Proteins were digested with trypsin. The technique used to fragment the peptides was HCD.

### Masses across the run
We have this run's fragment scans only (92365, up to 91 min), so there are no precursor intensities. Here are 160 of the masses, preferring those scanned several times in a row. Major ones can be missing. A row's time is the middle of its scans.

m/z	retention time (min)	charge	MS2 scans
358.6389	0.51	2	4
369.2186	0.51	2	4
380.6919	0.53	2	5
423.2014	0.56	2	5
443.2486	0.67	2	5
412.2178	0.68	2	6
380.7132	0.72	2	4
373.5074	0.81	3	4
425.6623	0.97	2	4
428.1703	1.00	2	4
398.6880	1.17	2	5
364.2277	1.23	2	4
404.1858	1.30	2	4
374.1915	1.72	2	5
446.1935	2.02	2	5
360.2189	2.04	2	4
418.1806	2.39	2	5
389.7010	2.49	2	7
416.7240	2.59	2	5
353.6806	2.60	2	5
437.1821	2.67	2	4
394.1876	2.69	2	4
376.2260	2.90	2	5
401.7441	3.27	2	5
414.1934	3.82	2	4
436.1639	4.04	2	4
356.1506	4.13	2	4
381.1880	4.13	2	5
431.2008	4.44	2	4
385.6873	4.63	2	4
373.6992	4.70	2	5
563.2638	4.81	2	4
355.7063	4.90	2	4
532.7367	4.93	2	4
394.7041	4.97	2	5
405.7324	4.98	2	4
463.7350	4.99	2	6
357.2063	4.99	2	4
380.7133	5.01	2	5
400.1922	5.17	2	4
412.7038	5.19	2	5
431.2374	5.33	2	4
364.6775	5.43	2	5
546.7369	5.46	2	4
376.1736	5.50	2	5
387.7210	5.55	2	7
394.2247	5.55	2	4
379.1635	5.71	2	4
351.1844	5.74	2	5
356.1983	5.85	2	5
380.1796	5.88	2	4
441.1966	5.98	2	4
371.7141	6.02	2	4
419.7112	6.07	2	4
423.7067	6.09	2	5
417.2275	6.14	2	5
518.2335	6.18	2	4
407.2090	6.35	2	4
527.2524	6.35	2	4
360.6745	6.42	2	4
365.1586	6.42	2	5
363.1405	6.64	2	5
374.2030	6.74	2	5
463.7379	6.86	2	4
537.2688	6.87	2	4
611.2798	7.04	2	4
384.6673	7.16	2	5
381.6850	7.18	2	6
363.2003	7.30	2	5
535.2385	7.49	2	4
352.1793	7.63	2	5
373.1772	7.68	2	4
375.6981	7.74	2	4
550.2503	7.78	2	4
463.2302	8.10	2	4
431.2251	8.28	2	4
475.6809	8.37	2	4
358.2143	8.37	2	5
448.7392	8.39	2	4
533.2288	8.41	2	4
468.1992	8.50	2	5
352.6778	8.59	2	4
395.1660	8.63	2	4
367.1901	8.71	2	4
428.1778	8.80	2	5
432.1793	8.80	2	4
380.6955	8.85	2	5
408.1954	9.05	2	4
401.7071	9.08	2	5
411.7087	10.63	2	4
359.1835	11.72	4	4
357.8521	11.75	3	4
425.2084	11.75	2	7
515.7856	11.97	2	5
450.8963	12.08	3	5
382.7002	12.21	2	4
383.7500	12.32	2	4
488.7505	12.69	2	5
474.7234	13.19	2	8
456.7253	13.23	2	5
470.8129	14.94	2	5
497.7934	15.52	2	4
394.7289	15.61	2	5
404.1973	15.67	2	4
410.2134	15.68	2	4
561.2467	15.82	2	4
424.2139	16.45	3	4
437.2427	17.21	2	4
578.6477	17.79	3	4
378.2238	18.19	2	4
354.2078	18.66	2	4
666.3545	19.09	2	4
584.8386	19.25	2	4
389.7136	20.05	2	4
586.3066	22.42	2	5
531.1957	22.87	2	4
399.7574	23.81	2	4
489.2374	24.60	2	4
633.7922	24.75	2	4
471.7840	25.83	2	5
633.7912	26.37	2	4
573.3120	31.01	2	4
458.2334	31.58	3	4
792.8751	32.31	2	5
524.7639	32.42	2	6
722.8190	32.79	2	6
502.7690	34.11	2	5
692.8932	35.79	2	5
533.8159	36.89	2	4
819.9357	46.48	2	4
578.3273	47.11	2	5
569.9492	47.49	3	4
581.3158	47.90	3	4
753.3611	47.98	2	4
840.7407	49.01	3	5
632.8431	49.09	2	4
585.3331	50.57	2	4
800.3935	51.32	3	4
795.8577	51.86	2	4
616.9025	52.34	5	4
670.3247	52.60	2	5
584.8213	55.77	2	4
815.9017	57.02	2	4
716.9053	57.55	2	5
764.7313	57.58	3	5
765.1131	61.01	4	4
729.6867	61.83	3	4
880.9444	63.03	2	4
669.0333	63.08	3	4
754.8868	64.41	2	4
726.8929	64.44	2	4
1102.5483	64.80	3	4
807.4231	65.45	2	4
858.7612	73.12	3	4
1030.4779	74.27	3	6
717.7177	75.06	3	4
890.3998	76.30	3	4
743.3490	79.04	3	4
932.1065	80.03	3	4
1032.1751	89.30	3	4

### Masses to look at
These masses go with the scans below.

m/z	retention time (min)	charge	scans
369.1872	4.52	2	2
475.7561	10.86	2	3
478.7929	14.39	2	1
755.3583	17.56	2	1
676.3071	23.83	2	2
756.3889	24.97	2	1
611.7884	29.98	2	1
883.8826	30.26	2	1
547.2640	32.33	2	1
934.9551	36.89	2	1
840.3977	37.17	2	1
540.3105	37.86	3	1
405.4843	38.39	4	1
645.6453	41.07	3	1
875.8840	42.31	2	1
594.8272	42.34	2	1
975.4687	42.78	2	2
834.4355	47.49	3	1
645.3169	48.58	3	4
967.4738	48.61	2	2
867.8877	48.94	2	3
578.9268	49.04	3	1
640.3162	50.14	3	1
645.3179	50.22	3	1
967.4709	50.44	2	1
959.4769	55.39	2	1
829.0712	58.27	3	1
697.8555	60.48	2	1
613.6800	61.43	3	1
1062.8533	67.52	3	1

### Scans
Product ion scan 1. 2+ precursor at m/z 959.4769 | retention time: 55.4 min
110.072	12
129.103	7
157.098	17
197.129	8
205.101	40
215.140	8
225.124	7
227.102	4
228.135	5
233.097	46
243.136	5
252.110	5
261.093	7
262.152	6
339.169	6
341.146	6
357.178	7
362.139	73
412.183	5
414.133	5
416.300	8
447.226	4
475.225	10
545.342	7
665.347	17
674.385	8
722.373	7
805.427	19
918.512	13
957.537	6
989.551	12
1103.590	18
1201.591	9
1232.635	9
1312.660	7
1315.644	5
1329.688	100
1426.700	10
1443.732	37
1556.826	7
Peptide: TMEINPENAIMEELRK
Certainty: 0.99
What each peak is:
110.072	12	unassigned
129.103	7	y(1)-H2O
157.098	17	unassigned
197.129	8	unassigned
205.101	40	a(2)
215.140	8	internal-EI-CO
225.124	7	internal-EI-H2O
227.102	4	internal-PE
228.135	5	internal-IN
233.097	46	b(2)
243.136	5	internal-EI
252.110	5	unassigned
261.093	7	internal-ME
262.152	6	unassigned
339.169	6	internal-EIN-H2O
341.146	6	internal-NPE
357.178	7	internal-EIN
362.139	73	b(3)
412.183	5	internal-PENA
414.133	5	unassigned
416.300	8	y(3)
447.226	4	a(4)
475.225	10	b(4)
545.342	7	y(4)
665.347	17	y(11)++
674.385	8	y(5)
722.373	7	y(12)++
805.427	19	y(6)
918.512	13	y(7)
957.537	6	unassigned
989.551	12	y(8)
1103.590	18	y(9)
1201.591	9	unassigned
1232.635	9	y(10)
1312.660	7	y(11)-NH3
1315.644	5	unassigned
1329.688	100	y(11)
1426.700	10	y(12)-NH3
1443.732	37	y(12)
1556.826	7	y(13)

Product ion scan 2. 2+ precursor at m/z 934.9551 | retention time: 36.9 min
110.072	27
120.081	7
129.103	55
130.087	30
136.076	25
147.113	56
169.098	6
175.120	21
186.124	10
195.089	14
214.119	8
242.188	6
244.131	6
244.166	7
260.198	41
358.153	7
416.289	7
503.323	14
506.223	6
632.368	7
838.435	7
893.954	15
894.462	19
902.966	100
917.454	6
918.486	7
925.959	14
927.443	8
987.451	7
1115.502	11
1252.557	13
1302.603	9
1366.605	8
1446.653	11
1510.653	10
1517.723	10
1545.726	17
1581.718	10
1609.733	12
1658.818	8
Peptide: EGNDLYREM(+15.99)IESGVIK
Certainty: 0.90
What each peak is:
110.072	27	unassigned
120.081	7	unassigned
129.103	55	y(1)-H2O
130.087	30	y(1)-NH3
136.076	25	Y immonium
147.113	56	y(1)
169.098	6	unassigned
175.120	21	unassigned
186.124	10	unassigned
195.089	14	unassigned
214.119	8	unassigned
242.188	6	y(2)-H2O
244.131	6	internal-SGV
244.166	7	unassigned
260.198	41	y(2)
358.153	7	unassigned
416.289	7	y(4)
503.323	14	y(5)
506.223	6	unassigned
632.368	7	y(6)
838.435	7	unassigned
893.954	15	unassigned
894.462	19	unassigned
902.966	100	p-CH4SO++
917.454	6	unassigned
918.486	7	unassigned
925.959	14	p-H2O++
927.443	8	unassigned
987.451	7	unassigned
1115.502	11	unassigned
1252.557	13	unassigned
1302.603	9	b(11)-CH4SO
1366.605	8	b(11)
1446.653	11	b(13)-CH4SO
1510.653	10	b(13)
1517.723	10	unassigned
1545.726	17	b(14)-CH4SO
1581.718	10	unassigned
1609.733	12	b(14)
1658.818	8	b(15)-CH4SO

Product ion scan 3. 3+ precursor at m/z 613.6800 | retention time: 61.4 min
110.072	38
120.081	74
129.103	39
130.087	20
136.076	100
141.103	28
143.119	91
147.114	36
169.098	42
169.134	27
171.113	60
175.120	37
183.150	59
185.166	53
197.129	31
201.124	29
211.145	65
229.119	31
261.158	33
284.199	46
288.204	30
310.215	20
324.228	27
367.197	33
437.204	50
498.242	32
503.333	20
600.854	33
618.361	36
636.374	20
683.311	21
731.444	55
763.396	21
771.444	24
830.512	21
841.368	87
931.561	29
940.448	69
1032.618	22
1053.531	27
Peptide: EPLDIAPATTVLDSLKR
Certainty: 0.99
What each peak is:
110.072	38	unassigned
120.081	74	unassigned
129.103	39	unassigned
130.087	20	unassigned
136.076	100	unassigned
141.103	28	unassigned
143.119	91	unassigned
147.114	36	unassigned
169.098	42	unassigned
169.134	27	unassigned
171.113	60	unassigned
175.120	37	y(1)
183.150	59	unassigned
185.166	53	unassigned
197.129	31	unassigned
201.124	29	unassigned
211.145	65	unassigned
229.119	31	unassigned
261.158	33	unassigned
284.199	46	unassigned
288.204	30	unassigned
310.215	20	unassigned
324.228	27	unassigned
367.197	33	unassigned
437.204	50	b(4)-H2O
498.242	32	unassigned
503.333	20	y(4)
600.854	33	y(11)++
618.361	36	y(5)
636.374	20	y(12)++
683.311	21	unassigned
731.444	55	y(6)
763.396	21	unassigned
771.444	24	unassigned
830.512	21	y(7)
841.368	87	unassigned
931.561	29	y(8)
940.448	69	unassigned
1032.618	22	y(9)
1053.531	27	unassigned
Probable co-eluting peptide: GLLVDDIMGYK, charge 2, m/z 612.32; its peaks: y(1) 147.114, b(2) 171.113, b(3) 284.199, y(3) 367.197, y(4) 498.242, y(8) 940.448, y(9) 1053.531

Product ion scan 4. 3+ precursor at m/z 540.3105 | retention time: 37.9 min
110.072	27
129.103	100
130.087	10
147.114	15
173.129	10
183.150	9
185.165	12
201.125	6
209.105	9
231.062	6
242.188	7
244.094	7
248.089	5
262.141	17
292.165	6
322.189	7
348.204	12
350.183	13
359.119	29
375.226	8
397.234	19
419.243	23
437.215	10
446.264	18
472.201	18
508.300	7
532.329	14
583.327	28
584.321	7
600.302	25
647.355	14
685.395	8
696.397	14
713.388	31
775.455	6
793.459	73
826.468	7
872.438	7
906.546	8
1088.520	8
Peptide: LKDDQLLPLHAIDK
Certainty: 0.99
What each peak is:
110.072	27	H immonium
129.103	100	y(1)-H2O
130.087	10	y(1)-NH3
147.114	15	y(1)
173.129	10	unassigned
183.150	9	unassigned
185.165	12	unassigned
201.125	6	unassigned
209.105	9	internal-HA
231.062	6	internal-DD
242.188	7	b(2)
244.094	7	internal-DQ
248.089	5	unassigned
262.141	17	y(2)
292.165	6	y(5)++
322.189	7	internal-LHA
348.204	12	internal-PLH
350.183	13	unassigned
359.119	29	internal-DDQ
375.226	8	y(3)
397.234	19	y(7)++
419.243	23	internal-PLHA
437.215	10	internal-HAID
446.264	18	y(4)
472.201	18	unassigned
508.300	7	unassigned
532.329	14	internal-PLHAI
583.327	28	y(5)
584.321	7	unassigned
600.302	25	b(5)
647.355	14	internal-PLHAID
685.395	8	a(6)
696.397	14	unassigned
713.388	31	b(6)
775.455	6	y(7)-H2O
793.459	73	y(7)
826.468	7	b(7)
872.438	7	unassigned
906.546	8	y(8)
1088.520	8	unassigned

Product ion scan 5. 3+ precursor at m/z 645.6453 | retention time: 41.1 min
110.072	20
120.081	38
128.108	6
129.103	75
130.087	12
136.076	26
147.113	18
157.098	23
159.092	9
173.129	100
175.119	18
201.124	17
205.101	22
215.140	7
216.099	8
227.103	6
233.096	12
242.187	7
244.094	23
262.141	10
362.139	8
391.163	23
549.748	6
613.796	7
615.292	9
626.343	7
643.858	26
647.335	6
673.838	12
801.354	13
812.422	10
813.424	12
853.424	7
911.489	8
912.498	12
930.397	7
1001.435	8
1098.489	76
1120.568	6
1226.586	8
Relative to scan 1, this peptide measures about 16.97 Da heavier. The peaks in common include scan 1's b(2) and b(3). Shifted by that mass, divided by the ion's charge: that scan's y(9) to 1120.568, y(11)++ to 673.838.
Peptide: TMEINPEN(+0.98)AIM(+15.99)EELRK
Certainty: 0.80
What each peak is:
110.072	20	unassigned
120.081	38	unassigned
128.108	6	unassigned
129.103	75	y(1)-H2O
130.087	12	y(1)-NH3
136.076	26	unassigned
147.113	18	y(1)
157.098	23	unassigned
159.092	9	unassigned
173.129	100	unassigned
175.119	18	unassigned
201.124	17	unassigned
205.101	22	a(2)
215.140	7	unassigned
216.099	8	unassigned
227.103	6	unassigned
233.096	12	b(2)
242.187	7	unassigned
244.094	23	unassigned
262.141	10	unassigned
362.139	8	b(3)
391.163	23	unassigned
549.748	6	unassigned
613.796	7	unassigned
615.292	9	unassigned
626.343	7	unassigned
643.858	26	unassigned
647.335	6	unassigned
673.838	12	y(11)++
801.354	13	unassigned
812.422	10	unassigned
813.424	12	unassigned
853.424	7	unassigned
911.489	8	unassigned
912.498	12	unassigned
930.397	7	b(8)
1001.435	8	b(9)
1098.489	76	unassigned
1120.568	6	y(9)
1226.586	8	unassigned

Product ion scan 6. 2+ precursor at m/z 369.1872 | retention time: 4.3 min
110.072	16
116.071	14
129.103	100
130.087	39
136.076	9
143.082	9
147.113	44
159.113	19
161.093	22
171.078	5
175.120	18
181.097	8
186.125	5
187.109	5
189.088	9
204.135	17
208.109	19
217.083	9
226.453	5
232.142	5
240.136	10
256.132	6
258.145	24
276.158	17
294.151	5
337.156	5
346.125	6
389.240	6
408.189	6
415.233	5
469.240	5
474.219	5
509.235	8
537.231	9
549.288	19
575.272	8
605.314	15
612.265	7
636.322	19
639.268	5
Peptide: TSSSVEK
Certainty: 0.95
What each peak is:
110.072	16	unassigned
116.071	14	unassigned
129.103	100	y(1)-H2O
130.087	39	y(1)-NH3
136.076	9	unassigned
143.082	9	unassigned
147.113	44	y(1)
159.113	19	unassigned
161.093	22	a(2)
171.078	5	b(2)-H2O
175.120	18	unassigned
181.097	8	unassigned
186.125	5	unassigned
187.109	5	unassigned
189.088	9	b(2)
204.135	17	unassigned
208.109	19	unassigned
217.083	9	unassigned
226.453	5	unassigned
232.142	5	unassigned
240.136	10	unassigned
256.132	6	unassigned
258.145	24	y(2)-H2O
276.158	17	y(2)
294.151	5	unassigned
337.156	5	unassigned
346.125	6	unassigned
389.240	6	unassigned
408.189	6	unassigned
415.233	5	unassigned
469.240	5	unassigned
474.219	5	unassigned
509.235	8	unassigned
537.231	9	unassigned
549.288	19	y(5)
575.272	8	unassigned
605.314	15	unassigned
612.265	7	unassigned
636.322	19	y(6)
639.268	5	unassigned

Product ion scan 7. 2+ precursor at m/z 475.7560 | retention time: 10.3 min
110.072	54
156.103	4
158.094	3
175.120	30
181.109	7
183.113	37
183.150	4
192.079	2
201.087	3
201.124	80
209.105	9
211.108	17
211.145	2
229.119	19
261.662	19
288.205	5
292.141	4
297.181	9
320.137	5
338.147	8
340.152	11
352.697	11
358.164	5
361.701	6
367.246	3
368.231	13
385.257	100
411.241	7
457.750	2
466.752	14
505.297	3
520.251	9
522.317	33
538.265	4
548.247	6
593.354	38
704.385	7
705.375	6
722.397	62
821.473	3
Peptide: EVEAHPIR
Certainty: 0.99
What each peak is:
110.072	54	H immonium
156.103	4	unassigned
158.094	3	y(1)-NH3
175.120	30	y(1)
181.109	7	internal-AH-CO
183.113	37	unassigned
183.150	4	internal-PI-CO
192.079	2	unassigned
201.087	3	internal-EA
201.124	80	a(2)
209.105	9	internal-AH
211.108	17	b(2)-H2O
211.145	2	internal-PI
229.119	19	b(2)
261.662	19	y(4)++
288.205	5	y(2)
292.141	4	unassigned
297.181	9	y(5)++
320.137	5	internal-EAH-H2O
338.147	8	internal-EAH
340.152	11	b(3)-H2O
352.697	11	y(6)-H2O++
358.164	5	b(3)
361.701	6	y(6)++
367.246	3	y(3)-H2O
368.231	13	y(3)-NH3
385.257	100	y(3)
411.241	7	y(7)++
457.750	2	unassigned
466.752	14	p-H2O++
505.297	3	unassigned
520.251	9	unassigned
522.317	33	y(4)
538.265	4	unassigned
548.247	6	b(5)-H2O
593.354	38	y(5)
704.385	7	y(6)-H2O
705.375	6	y(6)-NH3
722.397	62	y(6)
821.473	3	y(7)

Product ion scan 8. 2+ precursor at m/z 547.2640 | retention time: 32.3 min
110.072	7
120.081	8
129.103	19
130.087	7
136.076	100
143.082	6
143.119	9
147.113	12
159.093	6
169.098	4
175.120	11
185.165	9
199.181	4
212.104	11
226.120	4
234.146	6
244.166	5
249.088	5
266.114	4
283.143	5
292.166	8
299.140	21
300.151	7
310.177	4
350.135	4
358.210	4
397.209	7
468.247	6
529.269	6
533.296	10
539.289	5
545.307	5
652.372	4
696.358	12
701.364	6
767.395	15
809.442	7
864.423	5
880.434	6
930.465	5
Peptide: YYDLAASYK
Certainty: 0.99
What each peak is:
110.072	7	unassigned
120.081	8	unassigned
129.103	19	y(1)-H2O
130.087	7	y(1)-NH3
136.076	100	Y immonium
143.082	6	internal-AA
143.119	9	unassigned
147.113	12	y(1)
159.093	6	unassigned
169.098	4	unassigned
175.120	11	unassigned
185.165	9	unassigned
199.181	4	unassigned
212.104	11	unassigned
226.120	4	unassigned
234.146	6	unassigned
244.166	5	unassigned
249.088	5	unassigned
266.114	4	unassigned
283.143	5	unassigned
292.166	8	y(2)-H2O
299.140	21	a(2)
300.151	7	unassigned
310.177	4	y(2)
350.135	4	unassigned
358.210	4	unassigned
397.209	7	y(3)
468.247	6	y(4)
529.269	6	unassigned
533.296	10	unassigned
539.289	5	y(5)
545.307	5	unassigned
652.372	4	y(6)
696.358	12	unassigned
701.364	6	unassigned
767.395	15	y(7)
809.442	7	unassigned
864.423	5	unassigned
880.434	6	unassigned
930.465	5	y(8)
Probable co-eluting peptide: NPALYGELSK, charge 2, m/z 546.29; its peaks: b(2) 212.104, y(2) 234.146, b(3) 283.143, y(5) 533.296, y(6) 696.358, y(7) 809.442

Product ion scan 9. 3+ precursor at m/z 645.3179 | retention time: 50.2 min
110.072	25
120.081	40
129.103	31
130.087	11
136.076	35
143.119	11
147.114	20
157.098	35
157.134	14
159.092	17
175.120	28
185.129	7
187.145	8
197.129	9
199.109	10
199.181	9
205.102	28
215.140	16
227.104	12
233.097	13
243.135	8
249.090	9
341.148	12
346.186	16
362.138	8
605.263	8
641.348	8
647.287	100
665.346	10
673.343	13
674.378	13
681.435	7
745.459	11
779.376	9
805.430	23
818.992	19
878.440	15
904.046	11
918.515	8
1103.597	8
Against scan 1, the neutral mass is about 15.99 Da heavier. Shared peaks include scan 1's y(5), y(6), y(7), y(9) and y(11)++. Shifted by that mass: that scan's b(2) to 249.090.
Peptide: TM(+15.99)EINPENAIMEELRK
Certainty: 0.90
What each peak is:
110.072	25	unassigned
120.081	40	unassigned
129.103	31	y(1)-H2O
130.087	11	y(1)-NH3
136.076	35	unassigned
143.119	11	unassigned
147.114	20	y(1)
157.098	35	unassigned
157.134	14	unassigned
159.092	17	unassigned
175.120	28	unassigned
185.129	7	unassigned
187.145	8	unassigned
197.129	9	unassigned
199.109	10	unassigned
199.181	9	unassigned
205.102	28	unassigned
215.140	16	unassigned
227.104	12	unassigned
233.097	13	unassigned
243.135	8	unassigned
249.090	9	b(2)
341.148	12	unassigned
346.186	16	unassigned
362.138	8	unassigned
605.263	8	b(5)
641.348	8	unassigned
647.287	100	unassigned
665.346	10	y(11)++
673.343	13	unassigned
674.378	13	y(5)
681.435	7	unassigned
745.459	11	unassigned
779.376	9	unassigned
805.430	23	y(6)
818.992	19	unassigned
878.440	15	unassigned
904.046	11	unassigned
918.515	8	y(7)
1103.597	8	y(9)

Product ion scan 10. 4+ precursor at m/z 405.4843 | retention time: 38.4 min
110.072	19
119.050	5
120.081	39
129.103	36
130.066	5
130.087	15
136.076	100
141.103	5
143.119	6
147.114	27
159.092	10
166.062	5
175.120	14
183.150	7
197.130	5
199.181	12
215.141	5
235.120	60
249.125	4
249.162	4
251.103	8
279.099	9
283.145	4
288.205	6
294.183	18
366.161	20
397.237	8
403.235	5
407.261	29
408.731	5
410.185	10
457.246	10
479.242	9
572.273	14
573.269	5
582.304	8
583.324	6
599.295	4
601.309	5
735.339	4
Same neutral mass as scan 4, at another charge. Shared peaks include that scan's y(1), y(5) and y(7)++.
Peptide: LKDDQLLPLHAIDK
Certainty: 0.60
What each peak is:
110.072	19	H immonium
119.050	5	unassigned
120.081	39	unassigned
129.103	36	y(1)-H2O
130.066	5	unassigned
130.087	15	y(1)-NH3
136.076	100	unassigned
141.103	5	unassigned
143.119	6	unassigned
147.114	27	y(1)
159.092	10	unassigned
166.062	5	unassigned
175.120	14	unassigned
183.150	7	unassigned
197.130	5	unassigned
199.181	12	unassigned
215.141	5	unassigned
235.120	60	unassigned
249.125	4	unassigned
249.162	4	unassigned
251.103	8	unassigned
279.099	9	unassigned
283.145	4	unassigned
288.205	6	unassigned
294.183	18	unassigned
366.161	20	unassigned
397.237	8	y(7)++
403.235	5	unassigned
407.261	29	unassigned
408.731	5	unassigned
410.185	10	unassigned
457.246	10	unassigned
479.242	9	unassigned
572.273	14	unassigned
573.269	5	unassigned
582.304	8	unassigned
583.324	6	y(5)
599.295	4	unassigned
601.309	5	unassigned
735.339	4	unassigned

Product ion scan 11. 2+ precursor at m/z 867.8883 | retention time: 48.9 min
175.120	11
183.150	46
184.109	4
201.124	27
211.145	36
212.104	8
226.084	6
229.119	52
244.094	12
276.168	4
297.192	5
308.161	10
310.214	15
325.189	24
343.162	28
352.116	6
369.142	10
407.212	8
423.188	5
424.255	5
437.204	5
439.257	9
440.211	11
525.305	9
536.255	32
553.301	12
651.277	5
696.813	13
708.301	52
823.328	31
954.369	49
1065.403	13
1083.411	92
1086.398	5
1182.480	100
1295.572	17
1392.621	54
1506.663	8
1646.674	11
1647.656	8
Peptide: VENPIVEMDGDEMTR
Certainty: 0.99
What each peak is:
175.120	11	y(1)
183.150	46	internal-PI-CO
184.109	4	internal-NP-CO
201.124	27	a(2)
211.145	36	internal-PI
212.104	8	internal-NP
226.084	6	internal-EN-H2O
229.119	52	b(2)
244.094	12	internal-EN
276.168	4	y(2)
297.192	5	unassigned
308.161	10	unassigned
310.214	15	internal-PIV
325.189	24	internal-NPI
343.162	28	b(3)
352.116	6	unassigned
369.142	10	unassigned
407.212	8	y(3)
423.188	5	b(4)-NH3
424.255	5	internal-NPIV
437.204	5	unassigned
439.257	9	internal-PIVE
440.211	11	unassigned
525.305	9	a(5)
536.255	32	y(4)
553.301	12	b(5)
651.277	5	y(5)
696.813	13	y(12)++
708.301	52	y(6)
823.328	31	y(7)
954.369	49	y(8)
1065.403	13	y(9)-H2O
1083.411	92	y(9)
1086.398	5	unassigned
1182.480	100	y(10)
1295.572	17	y(11)
1392.621	54	y(12)
1506.663	8	y(13)
1646.674	11	unassigned
1647.656	8	unassigned

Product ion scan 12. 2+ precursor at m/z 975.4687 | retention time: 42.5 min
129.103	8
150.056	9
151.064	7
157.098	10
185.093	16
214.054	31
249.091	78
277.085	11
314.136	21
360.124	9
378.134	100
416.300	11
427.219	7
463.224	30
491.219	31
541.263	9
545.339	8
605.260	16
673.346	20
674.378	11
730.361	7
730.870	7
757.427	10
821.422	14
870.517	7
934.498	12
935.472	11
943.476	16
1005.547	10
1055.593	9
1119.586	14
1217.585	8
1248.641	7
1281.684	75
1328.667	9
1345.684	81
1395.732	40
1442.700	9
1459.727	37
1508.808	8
Relative to scan 9, the neutral mass is about 15.99 Da heavier. Recurring here: scan 9's b(2) and b(5). Shifted by that mass, divided by the ion's charge: scan 9's y(6) to 821.422, y(7) to 934.498, y(9) to 1119.586, y(11)++ to 673.346.
Peptide: TM(+15.99)EINPENAIM(+15.99)EELRK
Certainty: 0.99
What each peak is:
129.103	8	y(1)-H2O
150.056	9	unassigned
151.064	7	unassigned
157.098	10	unassigned
185.093	16	b(2)-CH4SO
214.054	31	unassigned
249.091	78	b(2)
277.085	11	internal-M(+15.99)E
314.136	21	b(3)-CH4SO
360.124	9	b(3)-H2O
378.134	100	b(3)
416.300	11	y(3)
427.219	7	b(4)-CH4SO
463.224	30	a(4)
491.219	31	b(4)
541.263	9	b(5)-CH4SO
545.339	8	y(4)
605.260	16	b(5)
673.346	20	y(11)++
674.378	11	unassigned
730.361	7	y(12)++
730.870	7	unassigned
757.427	10	y(6)-CH4SO
821.422	14	y(6)
870.517	7	unassigned
934.498	12	y(7)
935.472	11	unassigned
943.476	16	p-CH4SO++
1005.547	10	y(8)
1055.593	9	y(9)-CH4SO
1119.586	14	y(9)
1217.585	8	unassigned
1248.641	7	y(10)
1281.684	75	y(11)-CH4SO
1328.667	9	y(11)-NH3
1345.684	81	y(11)
1395.732	40	y(12)-CH4SO
1442.700	9	y(12)-NH3
1459.727	37	y(12)
1508.808	8	y(13)-CH4SO

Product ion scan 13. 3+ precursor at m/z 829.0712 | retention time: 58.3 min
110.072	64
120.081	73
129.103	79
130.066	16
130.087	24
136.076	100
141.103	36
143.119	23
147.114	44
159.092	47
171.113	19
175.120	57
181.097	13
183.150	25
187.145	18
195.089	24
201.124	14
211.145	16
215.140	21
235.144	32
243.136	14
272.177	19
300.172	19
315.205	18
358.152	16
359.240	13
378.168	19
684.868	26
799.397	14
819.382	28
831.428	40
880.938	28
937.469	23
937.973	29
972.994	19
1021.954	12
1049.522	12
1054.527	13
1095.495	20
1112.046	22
Peptide: VYDYALYNDLGNPDLREDLAR
Certainty: 0.90
What each peak is:
110.072	64	unassigned
120.081	73	unassigned
129.103	79	unassigned
130.066	16	unassigned
130.087	24	unassigned
136.076	100	Y immonium
141.103	36	unassigned
143.119	23	unassigned
147.114	44	unassigned
159.092	47	unassigned
171.113	19	unassigned
175.120	57	y(1)
181.097	13	unassigned
183.150	25	unassigned
187.145	18	unassigned
195.089	24	unassigned
201.124	14	unassigned
211.145	16	unassigned
215.140	21	unassigned
235.144	32	a(2)
243.136	14	unassigned
272.177	19	unassigned
300.172	19	unassigned
315.205	18	unassigned
358.152	16	unassigned
359.240	13	y(3)
378.168	19	b(3)
684.868	26	y(12)++
799.397	14	y(14)++
819.382	28	unassigned
831.428	40	unassigned
880.938	28	y(15)++
937.469	23	y(16)++
937.973	29	y(16)++ isotope
972.994	19	y(17)++
1021.954	12	unassigned
1049.522	12	unassigned
1054.527	13	y(18)++
1095.495	20	unassigned
1112.046	22	y(19)++

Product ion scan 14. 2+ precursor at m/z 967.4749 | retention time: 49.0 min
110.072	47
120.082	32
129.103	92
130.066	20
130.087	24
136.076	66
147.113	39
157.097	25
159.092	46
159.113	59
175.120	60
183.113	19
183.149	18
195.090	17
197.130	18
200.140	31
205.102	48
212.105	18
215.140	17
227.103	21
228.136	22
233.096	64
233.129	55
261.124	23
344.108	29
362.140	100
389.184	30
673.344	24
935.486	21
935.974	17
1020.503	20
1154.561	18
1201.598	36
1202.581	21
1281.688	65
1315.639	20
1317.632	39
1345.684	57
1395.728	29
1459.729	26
Compared with scan 12, this peptide measures about 15.99 Da lighter. Shared peaks include that scan's y(11), y(11)++ and y(12). Moved by the same mass: that scan's b(2) to 233.096, b(3) to 362.140.
Peptide: TMEINPENAIM(+15.99)EELRK
Certainty: 0.90
What each peak is:
110.072	47	unassigned
120.082	32	unassigned
129.103	92	y(1)-H2O
130.066	20	unassigned
130.087	24	y(1)-NH3
136.076	66	unassigned
147.113	39	y(1)
157.097	25	unassigned
159.092	46	unassigned
159.113	59	unassigned
175.120	60	unassigned
183.113	19	unassigned
183.149	18	unassigned
195.090	17	unassigned
197.130	18	unassigned
200.140	31	unassigned
205.102	48	a(2)
212.105	18	unassigned
215.140	17	unassigned
227.103	21	unassigned
228.136	22	unassigned
233.096	64	b(2)
233.129	55	unassigned
261.124	23	unassigned
344.108	29	unassigned
362.140	100	b(3)
389.184	30	unassigned
673.344	24	y(11)++
935.486	21	unassigned
935.974	17	unassigned
1020.503	20	unassigned
1154.561	18	unassigned
1201.598	36	unassigned
1202.581	21	unassigned
1281.688	65	y(11)-CH4SO
1315.639	20	unassigned
1317.632	39	unassigned
1345.684	57	y(11)
1395.728	29	y(12)-CH4SO
1459.729	26	y(12)

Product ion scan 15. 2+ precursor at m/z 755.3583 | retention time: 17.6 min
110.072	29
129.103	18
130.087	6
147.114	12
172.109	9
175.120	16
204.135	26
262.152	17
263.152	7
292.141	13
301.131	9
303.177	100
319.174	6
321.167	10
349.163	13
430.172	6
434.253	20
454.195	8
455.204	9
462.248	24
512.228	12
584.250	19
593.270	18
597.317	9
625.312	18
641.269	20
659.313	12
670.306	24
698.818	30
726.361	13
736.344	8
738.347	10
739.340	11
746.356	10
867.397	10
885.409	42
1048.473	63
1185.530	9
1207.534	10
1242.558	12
Peptide: IGPGHYEPPSGDQR
Certainty: 0.99
What each peak is:
110.072	29	H immonium
129.103	18	unassigned
130.087	6	unassigned
147.114	12	unassigned
172.109	9	unassigned
175.120	16	y(1)
204.135	26	unassigned
262.152	17	unassigned
263.152	7	unassigned
292.141	13	internal-PGH
301.131	9	internal-HY
303.177	100	y(2)
319.174	6	unassigned
321.167	10	unassigned
349.163	13	internal-GPGH
430.172	6	internal-HYE
434.253	20	a(5)
454.195	8	internal-PPSGD
455.204	9	internal-PGHY
462.248	24	b(5)
512.228	12	unassigned
584.250	19	internal-PGHYE
593.270	18	y(10)++
597.317	9	a(6)
625.312	18	b(6)
641.269	20	unassigned
659.313	12	y(6)
670.306	24	y(12)++
698.818	30	y(13)++
726.361	13	unassigned
736.344	8	b(7)-H2O
738.347	10	unassigned
739.340	11	y(7)-NH3
746.356	10	p-H2O++
867.397	10	y(8)-H2O
885.409	42	y(8)
1048.473	63	y(9)
1185.530	9	y(10)
1207.534	10	b(12)
1242.558	12	y(11)

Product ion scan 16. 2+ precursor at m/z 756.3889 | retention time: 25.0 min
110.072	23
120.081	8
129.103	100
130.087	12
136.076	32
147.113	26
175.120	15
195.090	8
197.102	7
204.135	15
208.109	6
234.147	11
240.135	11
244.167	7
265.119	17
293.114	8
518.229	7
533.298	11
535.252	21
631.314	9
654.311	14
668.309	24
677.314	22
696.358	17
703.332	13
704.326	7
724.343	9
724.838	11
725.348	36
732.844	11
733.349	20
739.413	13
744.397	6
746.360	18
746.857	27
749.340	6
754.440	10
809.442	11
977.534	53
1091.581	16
Peptide: YEKNPALYGELSK
Certainty: 0.99
What each peak is:
110.072	23	unassigned
120.081	8	unassigned
129.103	100	y(1)-H2O
130.087	12	y(1)-NH3
136.076	32	Y immonium
147.113	26	y(1)
175.120	15	unassigned
195.090	8	unassigned
197.102	7	unassigned
204.135	15	unassigned
208.109	6	unassigned
234.147	11	y(2)
240.135	11	unassigned
244.167	7	unassigned
265.119	17	a(2)
293.114	8	b(2)
518.229	7	b(4)-NH3
533.298	11	y(5)
535.252	21	b(4)
631.314	9	b(11)-NH3++
654.311	14	unassigned
668.309	24	unassigned
677.314	22	unassigned
696.358	17	y(6)
703.332	13	unassigned
704.326	7	unassigned
724.343	9	unassigned
724.838	11	unassigned
725.348	36	unassigned
732.844	11	unassigned
733.349	20	unassigned
739.413	13	unassigned
744.397	6	unassigned
746.360	18	unassigned
746.857	27	unassigned
749.340	6	unassigned
754.440	10	unassigned
809.442	11	y(7)
977.534	53	y(9)
1091.581	16	y(10)

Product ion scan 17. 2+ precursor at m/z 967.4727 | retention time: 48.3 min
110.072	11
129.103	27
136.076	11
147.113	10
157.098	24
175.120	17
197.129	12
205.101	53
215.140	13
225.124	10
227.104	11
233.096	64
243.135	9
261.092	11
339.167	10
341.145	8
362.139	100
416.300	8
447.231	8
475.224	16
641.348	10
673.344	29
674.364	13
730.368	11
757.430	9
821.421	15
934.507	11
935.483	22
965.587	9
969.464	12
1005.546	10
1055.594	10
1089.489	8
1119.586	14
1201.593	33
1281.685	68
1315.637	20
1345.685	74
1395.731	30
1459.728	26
Same precursor as scan 14. Shared peaks include scan 14's b(2), b(3), y(1), y(11), y(11)++ and y(12).
Peptide: TMEINPENAIM(+15.99)EELRK
Certainty: 0.99
What each peak is:
110.072	11	unassigned
129.103	27	y(1)-H2O
136.076	11	unassigned
147.113	10	y(1)
157.098	24	unassigned
175.120	17	unassigned
197.129	12	unassigned
205.101	53	a(2)
215.140	13	internal-EI-CO
225.124	10	internal-EI-H2O
227.104	11	internal-PE
233.096	64	b(2)
243.135	9	internal-EI
261.092	11	internal-ME
339.167	10	unassigned
341.145	8	internal-NPE
362.139	100	b(3)
416.300	8	y(3)
447.231	8	a(4)
475.224	16	b(4)
641.348	10	y(11)-CH4SO++
673.344	29	y(11)++
674.364	13	unassigned
730.368	11	y(12)++
757.430	9	unassigned
821.421	15	y(6)
934.507	11	y(7)
935.483	22	p-CH4SO++
965.587	9	unassigned
969.464	12	unassigned
1005.546	10	y(8)
1055.594	10	y(9)-CH4SO
1089.489	8	unassigned
1119.586	14	y(9)
1201.593	33	unassigned
1281.685	68	y(11)-CH4SO
1315.637	20	unassigned
1345.685	74	y(11)
1395.731	30	y(12)-CH4SO
1459.728	26	y(12)

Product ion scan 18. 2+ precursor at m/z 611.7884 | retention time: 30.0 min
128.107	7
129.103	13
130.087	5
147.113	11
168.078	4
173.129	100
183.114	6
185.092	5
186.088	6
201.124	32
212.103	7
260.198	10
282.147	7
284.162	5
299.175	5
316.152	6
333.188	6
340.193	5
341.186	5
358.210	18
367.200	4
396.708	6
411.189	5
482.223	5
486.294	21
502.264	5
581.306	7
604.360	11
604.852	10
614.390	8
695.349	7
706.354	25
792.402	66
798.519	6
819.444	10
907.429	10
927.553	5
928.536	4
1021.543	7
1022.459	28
Peptide: SLDDPNTFGTR
Certainty: 0.99
What each peak is:
128.107	7	unassigned
129.103	13	unassigned
130.087	5	unassigned
147.113	11	unassigned
168.078	4	unassigned
173.129	100	a(2)
183.114	6	b(2)-H2O
185.092	5	unassigned
186.088	6	unassigned
201.124	32	b(2)
212.103	7	internal-PN
260.198	10	unassigned
282.147	7	unassigned
284.162	5	unassigned
299.175	5	unassigned
316.152	6	b(3)
333.188	6	y(3)
340.193	5	unassigned
341.186	5	unassigned
358.210	18	unassigned
367.200	4	unassigned
396.708	6	y(7)++
411.189	5	unassigned
482.223	5	unassigned
486.294	21	unassigned
502.264	5	unassigned
581.306	7	y(5)
604.360	11	unassigned
604.852	10	unassigned
614.390	8	unassigned
695.349	7	y(6)
706.354	25	unassigned
792.402	66	y(7)
798.519	6	unassigned
819.444	10	unassigned
907.429	10	y(8)
927.553	5	unassigned
928.536	4	unassigned
1021.543	7	unassigned
1022.459	28	y(9)

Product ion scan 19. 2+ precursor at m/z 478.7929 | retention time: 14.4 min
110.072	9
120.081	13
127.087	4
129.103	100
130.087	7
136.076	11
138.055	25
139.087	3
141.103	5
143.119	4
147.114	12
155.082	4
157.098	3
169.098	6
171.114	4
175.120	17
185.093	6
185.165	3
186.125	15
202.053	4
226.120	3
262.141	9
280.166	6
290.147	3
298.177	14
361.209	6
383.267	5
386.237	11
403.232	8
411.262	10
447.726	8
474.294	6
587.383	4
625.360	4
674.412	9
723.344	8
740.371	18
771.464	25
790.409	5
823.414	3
Peptide: GKPSIIVDK
Certainty: 0.99
What each peak is:
110.072	9	unassigned
120.081	13	unassigned
127.087	4	unassigned
129.103	100	y(1)-H2O
130.087	7	y(1)-NH3
136.076	11	unassigned
138.055	25	unassigned
139.087	3	unassigned
141.103	5	unassigned
143.119	4	unassigned
147.114	12	y(1)
155.082	4	unassigned
157.098	3	unassigned
169.098	6	b(2)-NH3
171.114	4	unassigned
175.120	17	unassigned
185.093	6	unassigned
185.165	3	unassigned
186.125	15	b(2)
202.053	4	unassigned
226.120	3	unassigned
262.141	9	y(2)
280.166	6	internal-PSI-H2O
290.147	3	unassigned
298.177	14	internal-PSI
361.209	6	y(3)
383.267	5	unassigned
386.237	11	y(7)++
403.232	8	unassigned
411.262	10	internal-PSII
447.726	8	unassigned
474.294	6	y(4)
587.383	4	y(5)
625.360	4	internal-PSIIVD
674.412	9	y(6)
723.344	8	unassigned
740.371	18	unassigned
771.464	25	y(7)
790.409	5	unassigned
823.414	3	unassigned

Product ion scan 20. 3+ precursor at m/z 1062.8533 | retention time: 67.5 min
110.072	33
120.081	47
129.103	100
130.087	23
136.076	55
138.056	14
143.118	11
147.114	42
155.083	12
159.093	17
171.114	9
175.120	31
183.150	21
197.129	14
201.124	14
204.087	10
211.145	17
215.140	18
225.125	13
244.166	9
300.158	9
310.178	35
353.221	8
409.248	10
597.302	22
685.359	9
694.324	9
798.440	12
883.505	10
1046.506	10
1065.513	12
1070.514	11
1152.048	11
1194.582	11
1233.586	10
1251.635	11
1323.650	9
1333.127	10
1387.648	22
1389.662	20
Peptide: KLDEAQISEFVEN(+0.98)NMWRPDYPTLVYK
Certainty: 0.35
Alternatives: KLDEAQISEFVENN(+0.98)MWRPDYPTLVYK, probability 0.30; KLDEAQISEFVENNMWRPDYPTLVYK at M+1, probability 0.15
What each peak is, assuming the first:
110.072	33	unassigned
120.081	47	F immonium
129.103	100	y(1)-H2O
130.087	23	y(1)-NH3
136.076	55	Y immonium
138.056	14	unassigned
143.118	11	unassigned
147.114	42	y(1)
155.083	12	unassigned
159.093	17	W immonium
171.114	9	unassigned
175.120	31	unassigned
183.150	21	unassigned
197.129	14	unassigned
201.124	14	unassigned
204.087	10	unassigned
211.145	17	unassigned
215.140	18	unassigned
225.125	13	unassigned
244.166	9	unassigned
300.158	9	unassigned
310.178	35	y(2)
353.221	8	unassigned
409.248	10	y(3)
597.302	22	unassigned
685.359	9	b(6)
694.324	9	unassigned
798.440	12	b(7)
883.505	10	y(7)
1046.506	10	b(17)++
1065.513	12	unassigned
1070.514	11	unassigned
1152.048	11	unassigned
1194.582	11	unassigned
1233.586	10	unassigned
1251.635	11	y(20)++
1323.650	9	unassigned
1333.127	10	b(22)++
1387.648	22	unassigned
1389.662	20	b(23)++

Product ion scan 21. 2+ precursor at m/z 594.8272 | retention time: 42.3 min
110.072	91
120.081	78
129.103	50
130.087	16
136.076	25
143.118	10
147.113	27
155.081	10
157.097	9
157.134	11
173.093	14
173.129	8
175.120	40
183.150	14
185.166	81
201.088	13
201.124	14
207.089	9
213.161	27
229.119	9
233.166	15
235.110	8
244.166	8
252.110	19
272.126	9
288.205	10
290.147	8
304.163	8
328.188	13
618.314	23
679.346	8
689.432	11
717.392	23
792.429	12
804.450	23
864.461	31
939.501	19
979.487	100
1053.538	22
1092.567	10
Peptide: EAALDASASILK
Certainty: 0.90
What each peak is:
110.072	91	unassigned
120.081	78	unassigned
129.103	50	y(1)-H2O
130.087	16	y(1)-NH3
136.076	25	unassigned
143.118	10	unassigned
147.113	27	y(1)
155.081	10	unassigned
157.097	9	unassigned
157.134	11	unassigned
173.093	14	a(2)
173.129	8	unassigned
175.120	40	unassigned
183.150	14	unassigned
185.166	81	unassigned
201.088	13	b(2)
201.124	14	unassigned
207.089	9	unassigned
213.161	27	unassigned
229.119	9	unassigned
233.166	15	unassigned
235.110	8	unassigned
244.166	8	unassigned
252.110	19	unassigned
272.126	9	b(3)
288.205	10	unassigned
290.147	8	unassigned
304.163	8	unassigned
328.188	13	unassigned
618.314	23	unassigned
679.346	8	unassigned
689.432	11	unassigned
717.392	23	unassigned
792.429	12	unassigned
804.450	23	y(8)
864.461	31	unassigned
939.501	19	unassigned
979.487	100	unassigned
1053.538	22	unassigned
1092.567	10	unassigned

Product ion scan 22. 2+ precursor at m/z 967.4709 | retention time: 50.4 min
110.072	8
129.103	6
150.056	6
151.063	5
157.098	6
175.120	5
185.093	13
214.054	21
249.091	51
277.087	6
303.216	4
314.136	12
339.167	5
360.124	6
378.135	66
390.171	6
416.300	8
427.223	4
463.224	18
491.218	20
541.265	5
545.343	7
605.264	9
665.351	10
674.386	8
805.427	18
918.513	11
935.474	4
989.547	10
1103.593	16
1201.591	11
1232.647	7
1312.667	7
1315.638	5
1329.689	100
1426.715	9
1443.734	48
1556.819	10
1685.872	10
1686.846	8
The same neutral mass as scan 9, in a different charge state and at about the same time. Recurring here: scan 9's b(2), b(5), y(5), y(6), y(7), y(9) and y(11)++.
Peptide: TM(+15.99)EINPENAIMEELRK
Certainty: 0.99
What each peak is:
110.072	8	unassigned
129.103	6	y(1)-H2O
150.056	6	unassigned
151.063	5	unassigned
157.098	6	unassigned
175.120	5	unassigned
185.093	13	b(2)-CH4SO
214.054	21	unassigned
249.091	51	b(2)
277.087	6	internal-M(+15.99)E
303.216	4	y(2)
314.136	12	b(3)-CH4SO
339.167	5	unassigned
360.124	6	b(3)-H2O
378.135	66	b(3)
390.171	6	internal-M(+15.99)EI
416.300	8	y(3)
427.223	4	b(4)-CH4SO
463.224	18	a(4)
491.218	20	b(4)
541.265	5	b(5)-CH4SO
545.343	7	y(4)
605.264	9	b(5)
665.351	10	y(11)++
674.386	8	y(5)
805.427	18	y(6)
918.513	11	y(7)
935.474	4	p-CH4SO++
989.547	10	y(8)
1103.593	16	y(9)
1201.591	11	unassigned
1232.647	7	y(10)
1312.667	7	y(11)-NH3
1315.638	5	unassigned
1329.689	100	y(11)
1426.715	9	y(12)-NH3
1443.734	48	y(12)
1556.819	10	y(13)
1685.872	10	y(14)
1686.846	8	unassigned

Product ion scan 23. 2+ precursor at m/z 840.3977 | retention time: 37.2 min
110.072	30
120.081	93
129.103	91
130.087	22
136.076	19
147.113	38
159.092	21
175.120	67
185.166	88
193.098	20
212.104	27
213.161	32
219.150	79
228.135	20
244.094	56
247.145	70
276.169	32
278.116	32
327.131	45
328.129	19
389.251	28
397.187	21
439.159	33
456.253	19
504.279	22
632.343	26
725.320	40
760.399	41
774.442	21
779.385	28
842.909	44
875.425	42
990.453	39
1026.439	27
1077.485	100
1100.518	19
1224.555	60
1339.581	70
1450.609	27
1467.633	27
Peptide: GLVADFSDDQQDITR
Certainty: 0.99
What each peak is:
110.072	30	unassigned
120.081	93	F immonium
129.103	91	unassigned
130.087	22	unassigned
136.076	19	unassigned
147.113	38	unassigned
159.092	21	unassigned
175.120	67	y(1)
185.166	88	unassigned
193.098	20	unassigned
212.104	27	unassigned
213.161	32	unassigned
219.150	79	unassigned
228.135	20	unassigned
244.094	56	unassigned
247.145	70	unassigned
276.169	32	y(2)
278.116	32	unassigned
327.131	45	unassigned
328.129	19	unassigned
389.251	28	y(3)
397.187	21	unassigned
439.159	33	unassigned
456.253	19	unassigned
504.279	22	y(4)
632.343	26	y(5)
725.320	40	unassigned
760.399	41	y(6)
774.442	21	unassigned
779.385	28	unassigned
842.909	44	unassigned
875.425	42	y(7)
990.453	39	y(8)
1026.439	27	unassigned
1077.485	100	y(9)
1100.518	19	unassigned
1224.555	60	y(10)
1339.581	70	y(11)
1450.609	27	unassigned
1467.633	27	unassigned

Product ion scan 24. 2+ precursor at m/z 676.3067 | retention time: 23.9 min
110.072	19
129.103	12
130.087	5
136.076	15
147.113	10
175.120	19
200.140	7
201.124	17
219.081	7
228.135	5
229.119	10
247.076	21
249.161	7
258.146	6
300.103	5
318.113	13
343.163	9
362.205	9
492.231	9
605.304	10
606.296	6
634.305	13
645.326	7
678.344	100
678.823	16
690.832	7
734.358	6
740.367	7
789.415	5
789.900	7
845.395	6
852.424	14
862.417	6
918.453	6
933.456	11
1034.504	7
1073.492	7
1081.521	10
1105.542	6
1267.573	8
Peptide: MDATAQELSEEK
Certainty: 0.99
What each peak is:
110.072	19	unassigned
129.103	12	y(1)-H2O
130.087	5	y(1)-NH3
136.076	15	unassigned
147.113	10	y(1)
175.120	19	unassigned
200.140	7	unassigned
201.124	17	unassigned
219.081	7	a(2)
228.135	5	unassigned
229.119	10	unassigned
247.076	21	b(2)
249.161	7	unassigned
258.146	6	y(2)-H2O
300.103	5	b(3)-H2O
318.113	13	b(3)
343.163	9	unassigned
362.205	9	unassigned
492.231	9	y(4)
605.304	10	unassigned
606.296	6	unassigned
634.305	13	unassigned
645.326	7	unassigned
678.344	100	unassigned
678.823	16	unassigned
690.832	7	unassigned
734.358	6	y(6)
740.367	7	unassigned
789.415	5	unassigned
789.900	7	unassigned
845.395	6	y(7)-NH3
852.424	14	unassigned
862.417	6	y(7)
918.453	6	unassigned
933.456	11	y(8)
1034.504	7	y(9)
1073.492	7	unassigned
1081.521	10	unassigned
1105.542	6	y(10)
1267.573	8	unassigned

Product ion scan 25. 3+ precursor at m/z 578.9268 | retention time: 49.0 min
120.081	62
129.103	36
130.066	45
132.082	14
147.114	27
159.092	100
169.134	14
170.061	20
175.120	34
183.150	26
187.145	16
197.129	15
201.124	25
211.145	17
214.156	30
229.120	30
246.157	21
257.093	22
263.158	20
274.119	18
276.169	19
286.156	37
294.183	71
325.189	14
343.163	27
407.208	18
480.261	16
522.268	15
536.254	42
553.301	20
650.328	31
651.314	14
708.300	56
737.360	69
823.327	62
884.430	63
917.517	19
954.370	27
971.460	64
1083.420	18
Same neutral mass as scan 11, at another charge and at about the same time. Recurring here: scan 11's y(1), y(2), y(3), y(4), y(6), y(7), y(8) and y(9).
Peptide: VENPIVEMDGDEMTR
Certainty: 0.99
What each peak is:
120.081	62	unassigned
129.103	36	unassigned
130.066	45	unassigned
132.082	14	unassigned
147.114	27	unassigned
159.092	100	unassigned
169.134	14	unassigned
170.061	20	unassigned
175.120	34	y(1)
183.150	26	unassigned
187.145	16	unassigned
197.129	15	unassigned
201.124	25	a(2)
211.145	17	unassigned
214.156	30	unassigned
229.120	30	b(2)
246.157	21	unassigned
257.093	22	unassigned
263.158	20	unassigned
274.119	18	unassigned
276.169	19	y(2)
286.156	37	unassigned
294.183	71	unassigned
325.189	14	internal-NPI
343.163	27	b(3)
407.208	18	y(3)
480.261	16	unassigned
522.268	15	unassigned
536.254	42	y(4)
553.301	20	b(5)
650.328	31	unassigned
651.314	14	unassigned
708.300	56	y(6)
737.360	69	unassigned
823.327	62	y(7)
884.430	63	unassigned
917.517	19	unassigned
954.370	27	y(8)
971.460	64	unassigned
1083.420	18	y(9)
Probable co-eluting peptide: WSFSGAFEAR, charge 2, m/z 579.27; its peaks: y(2) 246.157, b(2) 274.119, y(4) 522.268, y(6) 650.328, y(7) 737.360, y(8) 884.430, y(9) 971.460

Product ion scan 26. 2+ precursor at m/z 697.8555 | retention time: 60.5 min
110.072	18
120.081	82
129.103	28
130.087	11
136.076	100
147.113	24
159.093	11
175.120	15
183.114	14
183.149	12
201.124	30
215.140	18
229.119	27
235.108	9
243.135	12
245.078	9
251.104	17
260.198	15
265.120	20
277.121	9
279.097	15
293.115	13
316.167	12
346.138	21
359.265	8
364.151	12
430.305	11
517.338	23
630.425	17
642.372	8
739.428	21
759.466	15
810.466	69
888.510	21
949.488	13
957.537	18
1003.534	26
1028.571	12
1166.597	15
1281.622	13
Peptide: LDYDEEISAVLK
Certainty: 0.99
What each peak is:
110.072	18	unassigned
120.081	82	unassigned
129.103	28	y(1)-H2O
130.087	11	y(1)-NH3
136.076	100	Y immonium
147.113	24	y(1)
159.093	11	unassigned
175.120	15	unassigned
183.114	14	unassigned
183.149	12	unassigned
201.124	30	a(2)
215.140	18	internal-EI-CO
229.119	27	b(2)
235.108	9	unassigned
243.135	12	internal-EI
245.078	9	internal-DE
251.104	17	internal-DY-CO
260.198	15	y(2)
265.120	20	unassigned
277.121	9	unassigned
279.097	15	internal-DY
293.115	13	unassigned
316.167	12	unassigned
346.138	21	unassigned
359.265	8	y(3)
364.151	12	unassigned
430.305	11	y(4)
517.338	23	y(5)
630.425	17	y(6)
642.372	8	unassigned
739.428	21	unassigned
759.466	15	y(7)
810.466	69	unassigned
888.510	21	y(8)
949.488	13	unassigned
957.537	18	unassigned
1003.534	26	y(9)
1028.571	12	unassigned
1166.597	15	y(10)
1281.622	13	y(11)

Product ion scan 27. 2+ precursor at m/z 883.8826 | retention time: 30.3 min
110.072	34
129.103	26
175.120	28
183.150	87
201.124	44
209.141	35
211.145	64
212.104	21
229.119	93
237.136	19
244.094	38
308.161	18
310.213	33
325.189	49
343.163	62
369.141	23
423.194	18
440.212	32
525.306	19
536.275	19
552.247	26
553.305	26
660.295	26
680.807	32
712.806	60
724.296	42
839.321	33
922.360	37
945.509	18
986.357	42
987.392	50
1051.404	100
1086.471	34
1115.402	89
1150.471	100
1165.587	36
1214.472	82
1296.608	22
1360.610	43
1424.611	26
Relative to scan 11, this peptide measures about 31.99 Da heavier. Shared peaks include that scan's b(2), b(3), b(5) and y(1). Shifted by that mass, divided by the ion's charge: scan 11's y(8) to 986.357, y(9) to 1115.402, y(10) to 1214.472, y(12) to 1424.611, y(12)++ to 712.806.
Peptide: VENPIVEM(+15.99)DGDEM(+15.99)TR
Certainty: 0.99
What each peak is:
110.072	34	unassigned
129.103	26	unassigned
175.120	28	y(1)
183.150	87	internal-PI-CO
201.124	44	a(2)
209.141	35	unassigned
211.145	64	internal-PI
212.104	21	internal-NP
229.119	93	b(2)
237.136	19	unassigned
244.094	38	internal-EN
308.161	18	unassigned
310.213	33	internal-PIV
325.189	49	internal-NPI
343.163	62	b(3)
369.141	23	unassigned
423.194	18	unassigned
440.212	32	b(4)
525.306	19	a(5)
536.275	19	b(5)-NH3
552.247	26	y(4)
553.305	26	b(5)
660.295	26	y(6)-CH4SO
680.807	32	y(12)-CH4SO++
712.806	60	y(12)++
724.296	42	y(6)
839.321	33	y(7)
922.360	37	y(8)-CH4SO
945.509	18	unassigned
986.357	42	y(8)
987.392	50	unassigned
1051.404	100	y(9)-CH4SO
1086.471	34	unassigned
1115.402	89	y(9)
1150.471	100	y(10)-CH4SO
1165.587	36	unassigned
1214.472	82	y(10)
1296.608	22	unassigned
1360.610	43	y(12)-CH4SO
1424.611	26	y(12)

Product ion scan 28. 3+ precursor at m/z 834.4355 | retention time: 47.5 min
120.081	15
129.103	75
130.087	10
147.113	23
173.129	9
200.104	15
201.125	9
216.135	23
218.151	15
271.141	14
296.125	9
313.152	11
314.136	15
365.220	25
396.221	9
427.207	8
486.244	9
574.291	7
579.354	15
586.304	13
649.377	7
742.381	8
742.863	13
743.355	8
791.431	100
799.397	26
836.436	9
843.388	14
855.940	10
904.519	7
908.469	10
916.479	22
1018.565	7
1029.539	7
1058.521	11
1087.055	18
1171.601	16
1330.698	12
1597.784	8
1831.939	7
Peptide: ISKDEIVRDDPTNNIPDTIFAK
Certainty: 0.99
What each peak is:
120.081	15	F immonium
129.103	75	y(1)-H2O
130.087	10	y(1)-NH3
147.113	23	y(1)
173.129	9	a(2)
200.104	15	unassigned
201.125	9	b(2)
216.135	23	internal-SK
218.151	15	y(2)
271.141	14	unassigned
296.125	9	internal-DPT-H2O
313.152	11	internal-PTN
314.136	15	internal-DPT
365.220	25	y(3)
396.221	9	y(7)++
427.207	8	unassigned
486.244	9	unassigned
574.291	7	internal-PDTIF
579.354	15	y(5)
586.304	13	b(10)++
649.377	7	unassigned
742.381	8	b(13)++
742.863	13	unassigned
743.355	8	unassigned
791.431	100	y(7)
799.397	26	b(14)++
836.436	9	unassigned
843.388	14	unassigned
855.940	10	b(15)++
904.519	7	y(8)
908.469	10	y(16)++
916.479	22	unassigned
1018.565	7	y(9)
1029.539	7	y(18)++
1058.521	11	unassigned
1087.055	18	y(19)++
1171.601	16	b(10)
1330.698	12	y(12)
1597.784	8	b(14)
1831.939	7	unassigned

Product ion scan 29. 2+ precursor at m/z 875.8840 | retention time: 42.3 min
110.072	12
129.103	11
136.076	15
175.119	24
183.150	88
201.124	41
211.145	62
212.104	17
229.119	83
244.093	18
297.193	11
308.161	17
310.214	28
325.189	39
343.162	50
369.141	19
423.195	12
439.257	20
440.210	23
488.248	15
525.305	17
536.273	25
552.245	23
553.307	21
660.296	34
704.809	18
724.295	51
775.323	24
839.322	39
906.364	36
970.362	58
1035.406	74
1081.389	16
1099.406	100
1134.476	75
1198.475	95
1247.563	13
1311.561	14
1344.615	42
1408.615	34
Relative to scan 27, this peptide measures about 16.00 Da lighter. Shared peaks include that scan's b(2), b(3), b(4), y(1), y(4), y(6) and y(7). Moved by the same mass, divided by the ion's charge: that scan's y(8) to 970.362, y(9) to 1099.406, y(10) to 1198.475, y(12) to 1408.615, y(12)++ to 704.809.
Peptide: VENPIVEMDGDEM(+15.99)TR
Certainty: 0.99
What each peak is:
110.072	12	unassigned
129.103	11	unassigned
136.076	15	unassigned
175.119	24	y(1)
183.150	88	internal-PI-CO
201.124	41	a(2)
211.145	62	internal-PI
212.104	17	internal-NP
229.119	83	b(2)
244.093	18	internal-EN
297.193	11	unassigned
308.161	17	unassigned
310.214	28	internal-PIV
325.189	39	internal-NPI
343.162	50	b(3)
369.141	19	unassigned
423.195	12	unassigned
439.257	20	internal-PIVE
440.210	23	b(4)
488.248	15	y(4)-CH4SO
525.305	17	unassigned
536.273	25	b(5)-NH3
552.245	23	y(4)
553.307	21	unassigned
660.296	34	y(6)-CH4SO
704.809	18	y(12)++
724.295	51	y(6)
775.323	24	y(7)-CH4SO
839.322	39	y(7)
906.364	36	y(8)-CH4SO
970.362	58	y(8)
1035.406	74	y(9)-CH4SO
1081.389	16	y(9)-H2O
1099.406	100	y(9)
1134.476	75	y(10)-CH4SO
1198.475	95	y(10)
1247.563	13	y(11)-CH4SO
1311.561	14	y(11)
1344.615	42	y(12)-CH4SO
1408.615	34	y(12)

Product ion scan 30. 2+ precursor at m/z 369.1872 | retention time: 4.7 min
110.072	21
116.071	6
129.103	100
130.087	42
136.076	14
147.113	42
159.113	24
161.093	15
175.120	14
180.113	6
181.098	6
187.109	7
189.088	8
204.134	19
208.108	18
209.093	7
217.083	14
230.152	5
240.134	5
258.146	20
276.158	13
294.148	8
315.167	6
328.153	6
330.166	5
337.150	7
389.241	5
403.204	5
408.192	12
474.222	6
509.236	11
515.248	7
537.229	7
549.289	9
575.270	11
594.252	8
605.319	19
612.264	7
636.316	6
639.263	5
Same precursor as scan 6 and at about the same time. Shared peaks include scan 6's b(2), y(1), y(2), y(5) and y(6).
Peptide: TSSSVEK
Certainty: 0.95
What each peak is:
110.072	21	unassigned
116.071	6	unassigned
129.103	100	y(1)-H2O
130.087	42	y(1)-NH3
136.076	14	unassigned
147.113	42	y(1)
159.113	24	unassigned
161.093	15	a(2)
175.120	14	unassigned
180.113	6	unassigned
181.098	6	unassigned
187.109	7	unassigned
189.088	8	b(2)
204.134	19	unassigned
208.108	18	unassigned
209.093	7	unassigned
217.083	14	unassigned
230.152	5	unassigned
240.134	5	unassigned
258.146	20	y(2)-H2O
276.158	13	y(2)
294.148	8	unassigned
315.167	6	unassigned
328.153	6	unassigned
330.166	5	unassigned
337.150	7	unassigned
389.241	5	unassigned
403.204	5	unassigned
408.192	12	unassigned
474.222	6	unassigned
509.236	11	unassigned
515.248	7	unassigned
537.229	7	unassigned
549.289	9	y(5)
575.270	11	unassigned
594.252	8	unassigned
605.319	19	unassigned
612.264	7	unassigned
636.316	6	y(6)
639.263	5	unassigned

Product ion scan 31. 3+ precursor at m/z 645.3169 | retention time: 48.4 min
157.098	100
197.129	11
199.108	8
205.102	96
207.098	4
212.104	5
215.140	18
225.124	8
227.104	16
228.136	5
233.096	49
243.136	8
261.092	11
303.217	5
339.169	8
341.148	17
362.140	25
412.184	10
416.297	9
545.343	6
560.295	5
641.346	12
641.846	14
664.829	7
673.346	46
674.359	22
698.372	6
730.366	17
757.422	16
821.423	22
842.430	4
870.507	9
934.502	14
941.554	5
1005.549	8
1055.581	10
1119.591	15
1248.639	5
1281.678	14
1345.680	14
The same neutral mass as scan 22, at another charge, but 2 min earlier. A modification may sit on another residue here, which would move the fragments between the two sites. Shared peaks include that scan's y(2), y(3) and y(4).
Peptide: TMEINPENAIM(+15.99)EELRK
Certainty: 0.99
What each peak is:
157.098	100	unassigned
197.129	11	unassigned
199.108	8	internal-PE-CO
205.102	96	a(2)
207.098	4	unassigned
212.104	5	internal-NP
215.140	18	internal-EI-CO
225.124	8	internal-EI-H2O
227.104	16	internal-PE
228.136	5	internal-IN
233.096	49	b(2)
243.136	8	internal-EI
261.092	11	internal-ME
303.217	5	y(2)
339.169	8	unassigned
341.148	17	internal-NPE
362.140	25	b(3)
412.184	10	internal-PENA
416.297	9	y(3)
545.343	6	y(4)
560.295	5	y(9)++
641.346	12	y(11)-CH4SO++
641.846	14	y(11)-CH4SO++ isotope
664.829	7	y(11)-NH3++
673.346	46	y(11)++
674.359	22	unassigned
698.372	6	y(12)-CH4SO++
730.366	17	y(12)++
757.422	16	y(6)-CH4SO
821.423	22	y(6)
842.430	4	y(14)-H2O++
870.507	9	y(7)-CH4SO
934.502	14	y(7)
941.554	5	unassigned
1005.549	8	y(8)
1055.581	10	unassigned
1119.591	15	y(9)
1248.639	5	y(10)
1281.678	14	y(11)-CH4SO
1345.680	14	y(11)

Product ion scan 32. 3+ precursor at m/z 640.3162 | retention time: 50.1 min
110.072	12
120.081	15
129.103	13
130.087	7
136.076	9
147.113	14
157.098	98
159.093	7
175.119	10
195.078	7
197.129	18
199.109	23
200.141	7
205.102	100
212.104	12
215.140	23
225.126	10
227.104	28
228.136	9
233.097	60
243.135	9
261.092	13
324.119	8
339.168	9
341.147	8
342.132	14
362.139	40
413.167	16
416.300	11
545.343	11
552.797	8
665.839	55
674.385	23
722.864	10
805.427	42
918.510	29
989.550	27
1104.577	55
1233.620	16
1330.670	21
Relative to scan 1, the neutral mass is about 0.99 Da heavier. Recurring here: that scan's b(2), b(3), y(3), y(4), y(5), y(6), y(7) and y(8). Shifted by that mass, divided by the ion's charge: scan 1's y(9) to 1104.577, y(10) to 1233.620, y(11) to 1330.670, y(11)++ to 665.839, y(12)++ to 722.864.
Peptide: TMEINPEN(+0.98)AIMEELRK
Certainty: 0.99
What each peak is:
110.072	12	unassigned
120.081	15	unassigned
129.103	13	y(1)-H2O
130.087	7	y(1)-NH3
136.076	9	unassigned
147.113	14	y(1)
157.098	98	unassigned
159.093	7	unassigned
175.119	10	unassigned
195.078	7	unassigned
197.129	18	unassigned
199.109	23	internal-PE-CO
200.141	7	y(3)-NH3++
205.102	100	a(2)
212.104	12	internal-NP
215.140	23	internal-EI-CO
225.126	10	internal-EI-H2O
227.104	28	internal-PE
228.136	9	internal-IN
233.097	60	b(2)
243.135	9	internal-EI
261.092	13	internal-ME
324.119	8	internal-PEN(+0.98)-H2O
339.168	9	unassigned
341.147	8	internal-NPE
342.132	14	internal-PEN(+0.98)
362.139	40	b(3)
413.167	16	internal-PEN(+0.98)A
416.300	11	y(3)
545.343	11	y(4)
552.797	8	y(9)++
665.839	55	y(11)++
674.385	23	y(5)
722.864	10	y(12)++
805.427	42	y(6)
918.510	29	y(7)
989.550	27	y(8)
1104.577	55	y(9)
1233.620	16	y(10)
1330.670	21	y(11)

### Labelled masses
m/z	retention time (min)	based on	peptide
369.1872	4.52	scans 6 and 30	TSSSVEK
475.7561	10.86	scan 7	EVEAHPIR
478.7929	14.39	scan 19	GKPSIIVDK
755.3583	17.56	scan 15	IGPGHYEPPSGDQR
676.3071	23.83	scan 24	MDATAQELSEEK
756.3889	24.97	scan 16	YEKNPALYGELSK
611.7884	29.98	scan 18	SLDDPNTFGTR
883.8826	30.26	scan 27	VENPIVEM(+15.99)DGDEM(+15.99)TR
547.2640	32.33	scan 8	YYDLAASYK
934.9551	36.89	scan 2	EGNDLYREM(+15.99)IESGVIK
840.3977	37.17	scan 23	GLVADFSDDQQDITR
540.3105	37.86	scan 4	LKDDQLLPLHAIDK
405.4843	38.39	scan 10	LKDDQLLPLHAIDK (uncertain)
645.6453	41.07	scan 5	TMEINPEN(+0.98)AIM(+15.99)EELRK (uncertain)
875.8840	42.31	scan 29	VENPIVEMDGDEM(+15.99)TR
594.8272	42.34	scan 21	EAALDASASILK
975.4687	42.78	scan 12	TM(+15.99)EINPENAIM(+15.99)EELRK
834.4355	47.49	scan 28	ISKDEIVRDDPTNNIPDTIFAK
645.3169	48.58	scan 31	TMEINPENAIM(+15.99)EELRK
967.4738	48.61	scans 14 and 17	TMEINPENAIM(+15.99)EELRK
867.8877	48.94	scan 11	VENPIVEMDGDEMTR
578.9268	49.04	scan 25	VENPIVEMDGDEMTR
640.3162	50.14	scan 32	TMEINPEN(+0.98)AIMEELRK
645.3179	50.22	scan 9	TM(+15.99)EINPENAIMEELRK
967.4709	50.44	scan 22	TM(+15.99)EINPENAIMEELRK
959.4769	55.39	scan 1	TMEINPENAIMEELRK
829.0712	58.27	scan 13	VYDYALYNDLGNPDLREDLAR
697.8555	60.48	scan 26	LDYDEEISAVLK
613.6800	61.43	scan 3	EPLDIAPATTVLDSLKR
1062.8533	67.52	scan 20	KLDEAQISEFVEN(+0.98)NMWRPDYPTLVYK (only a guess)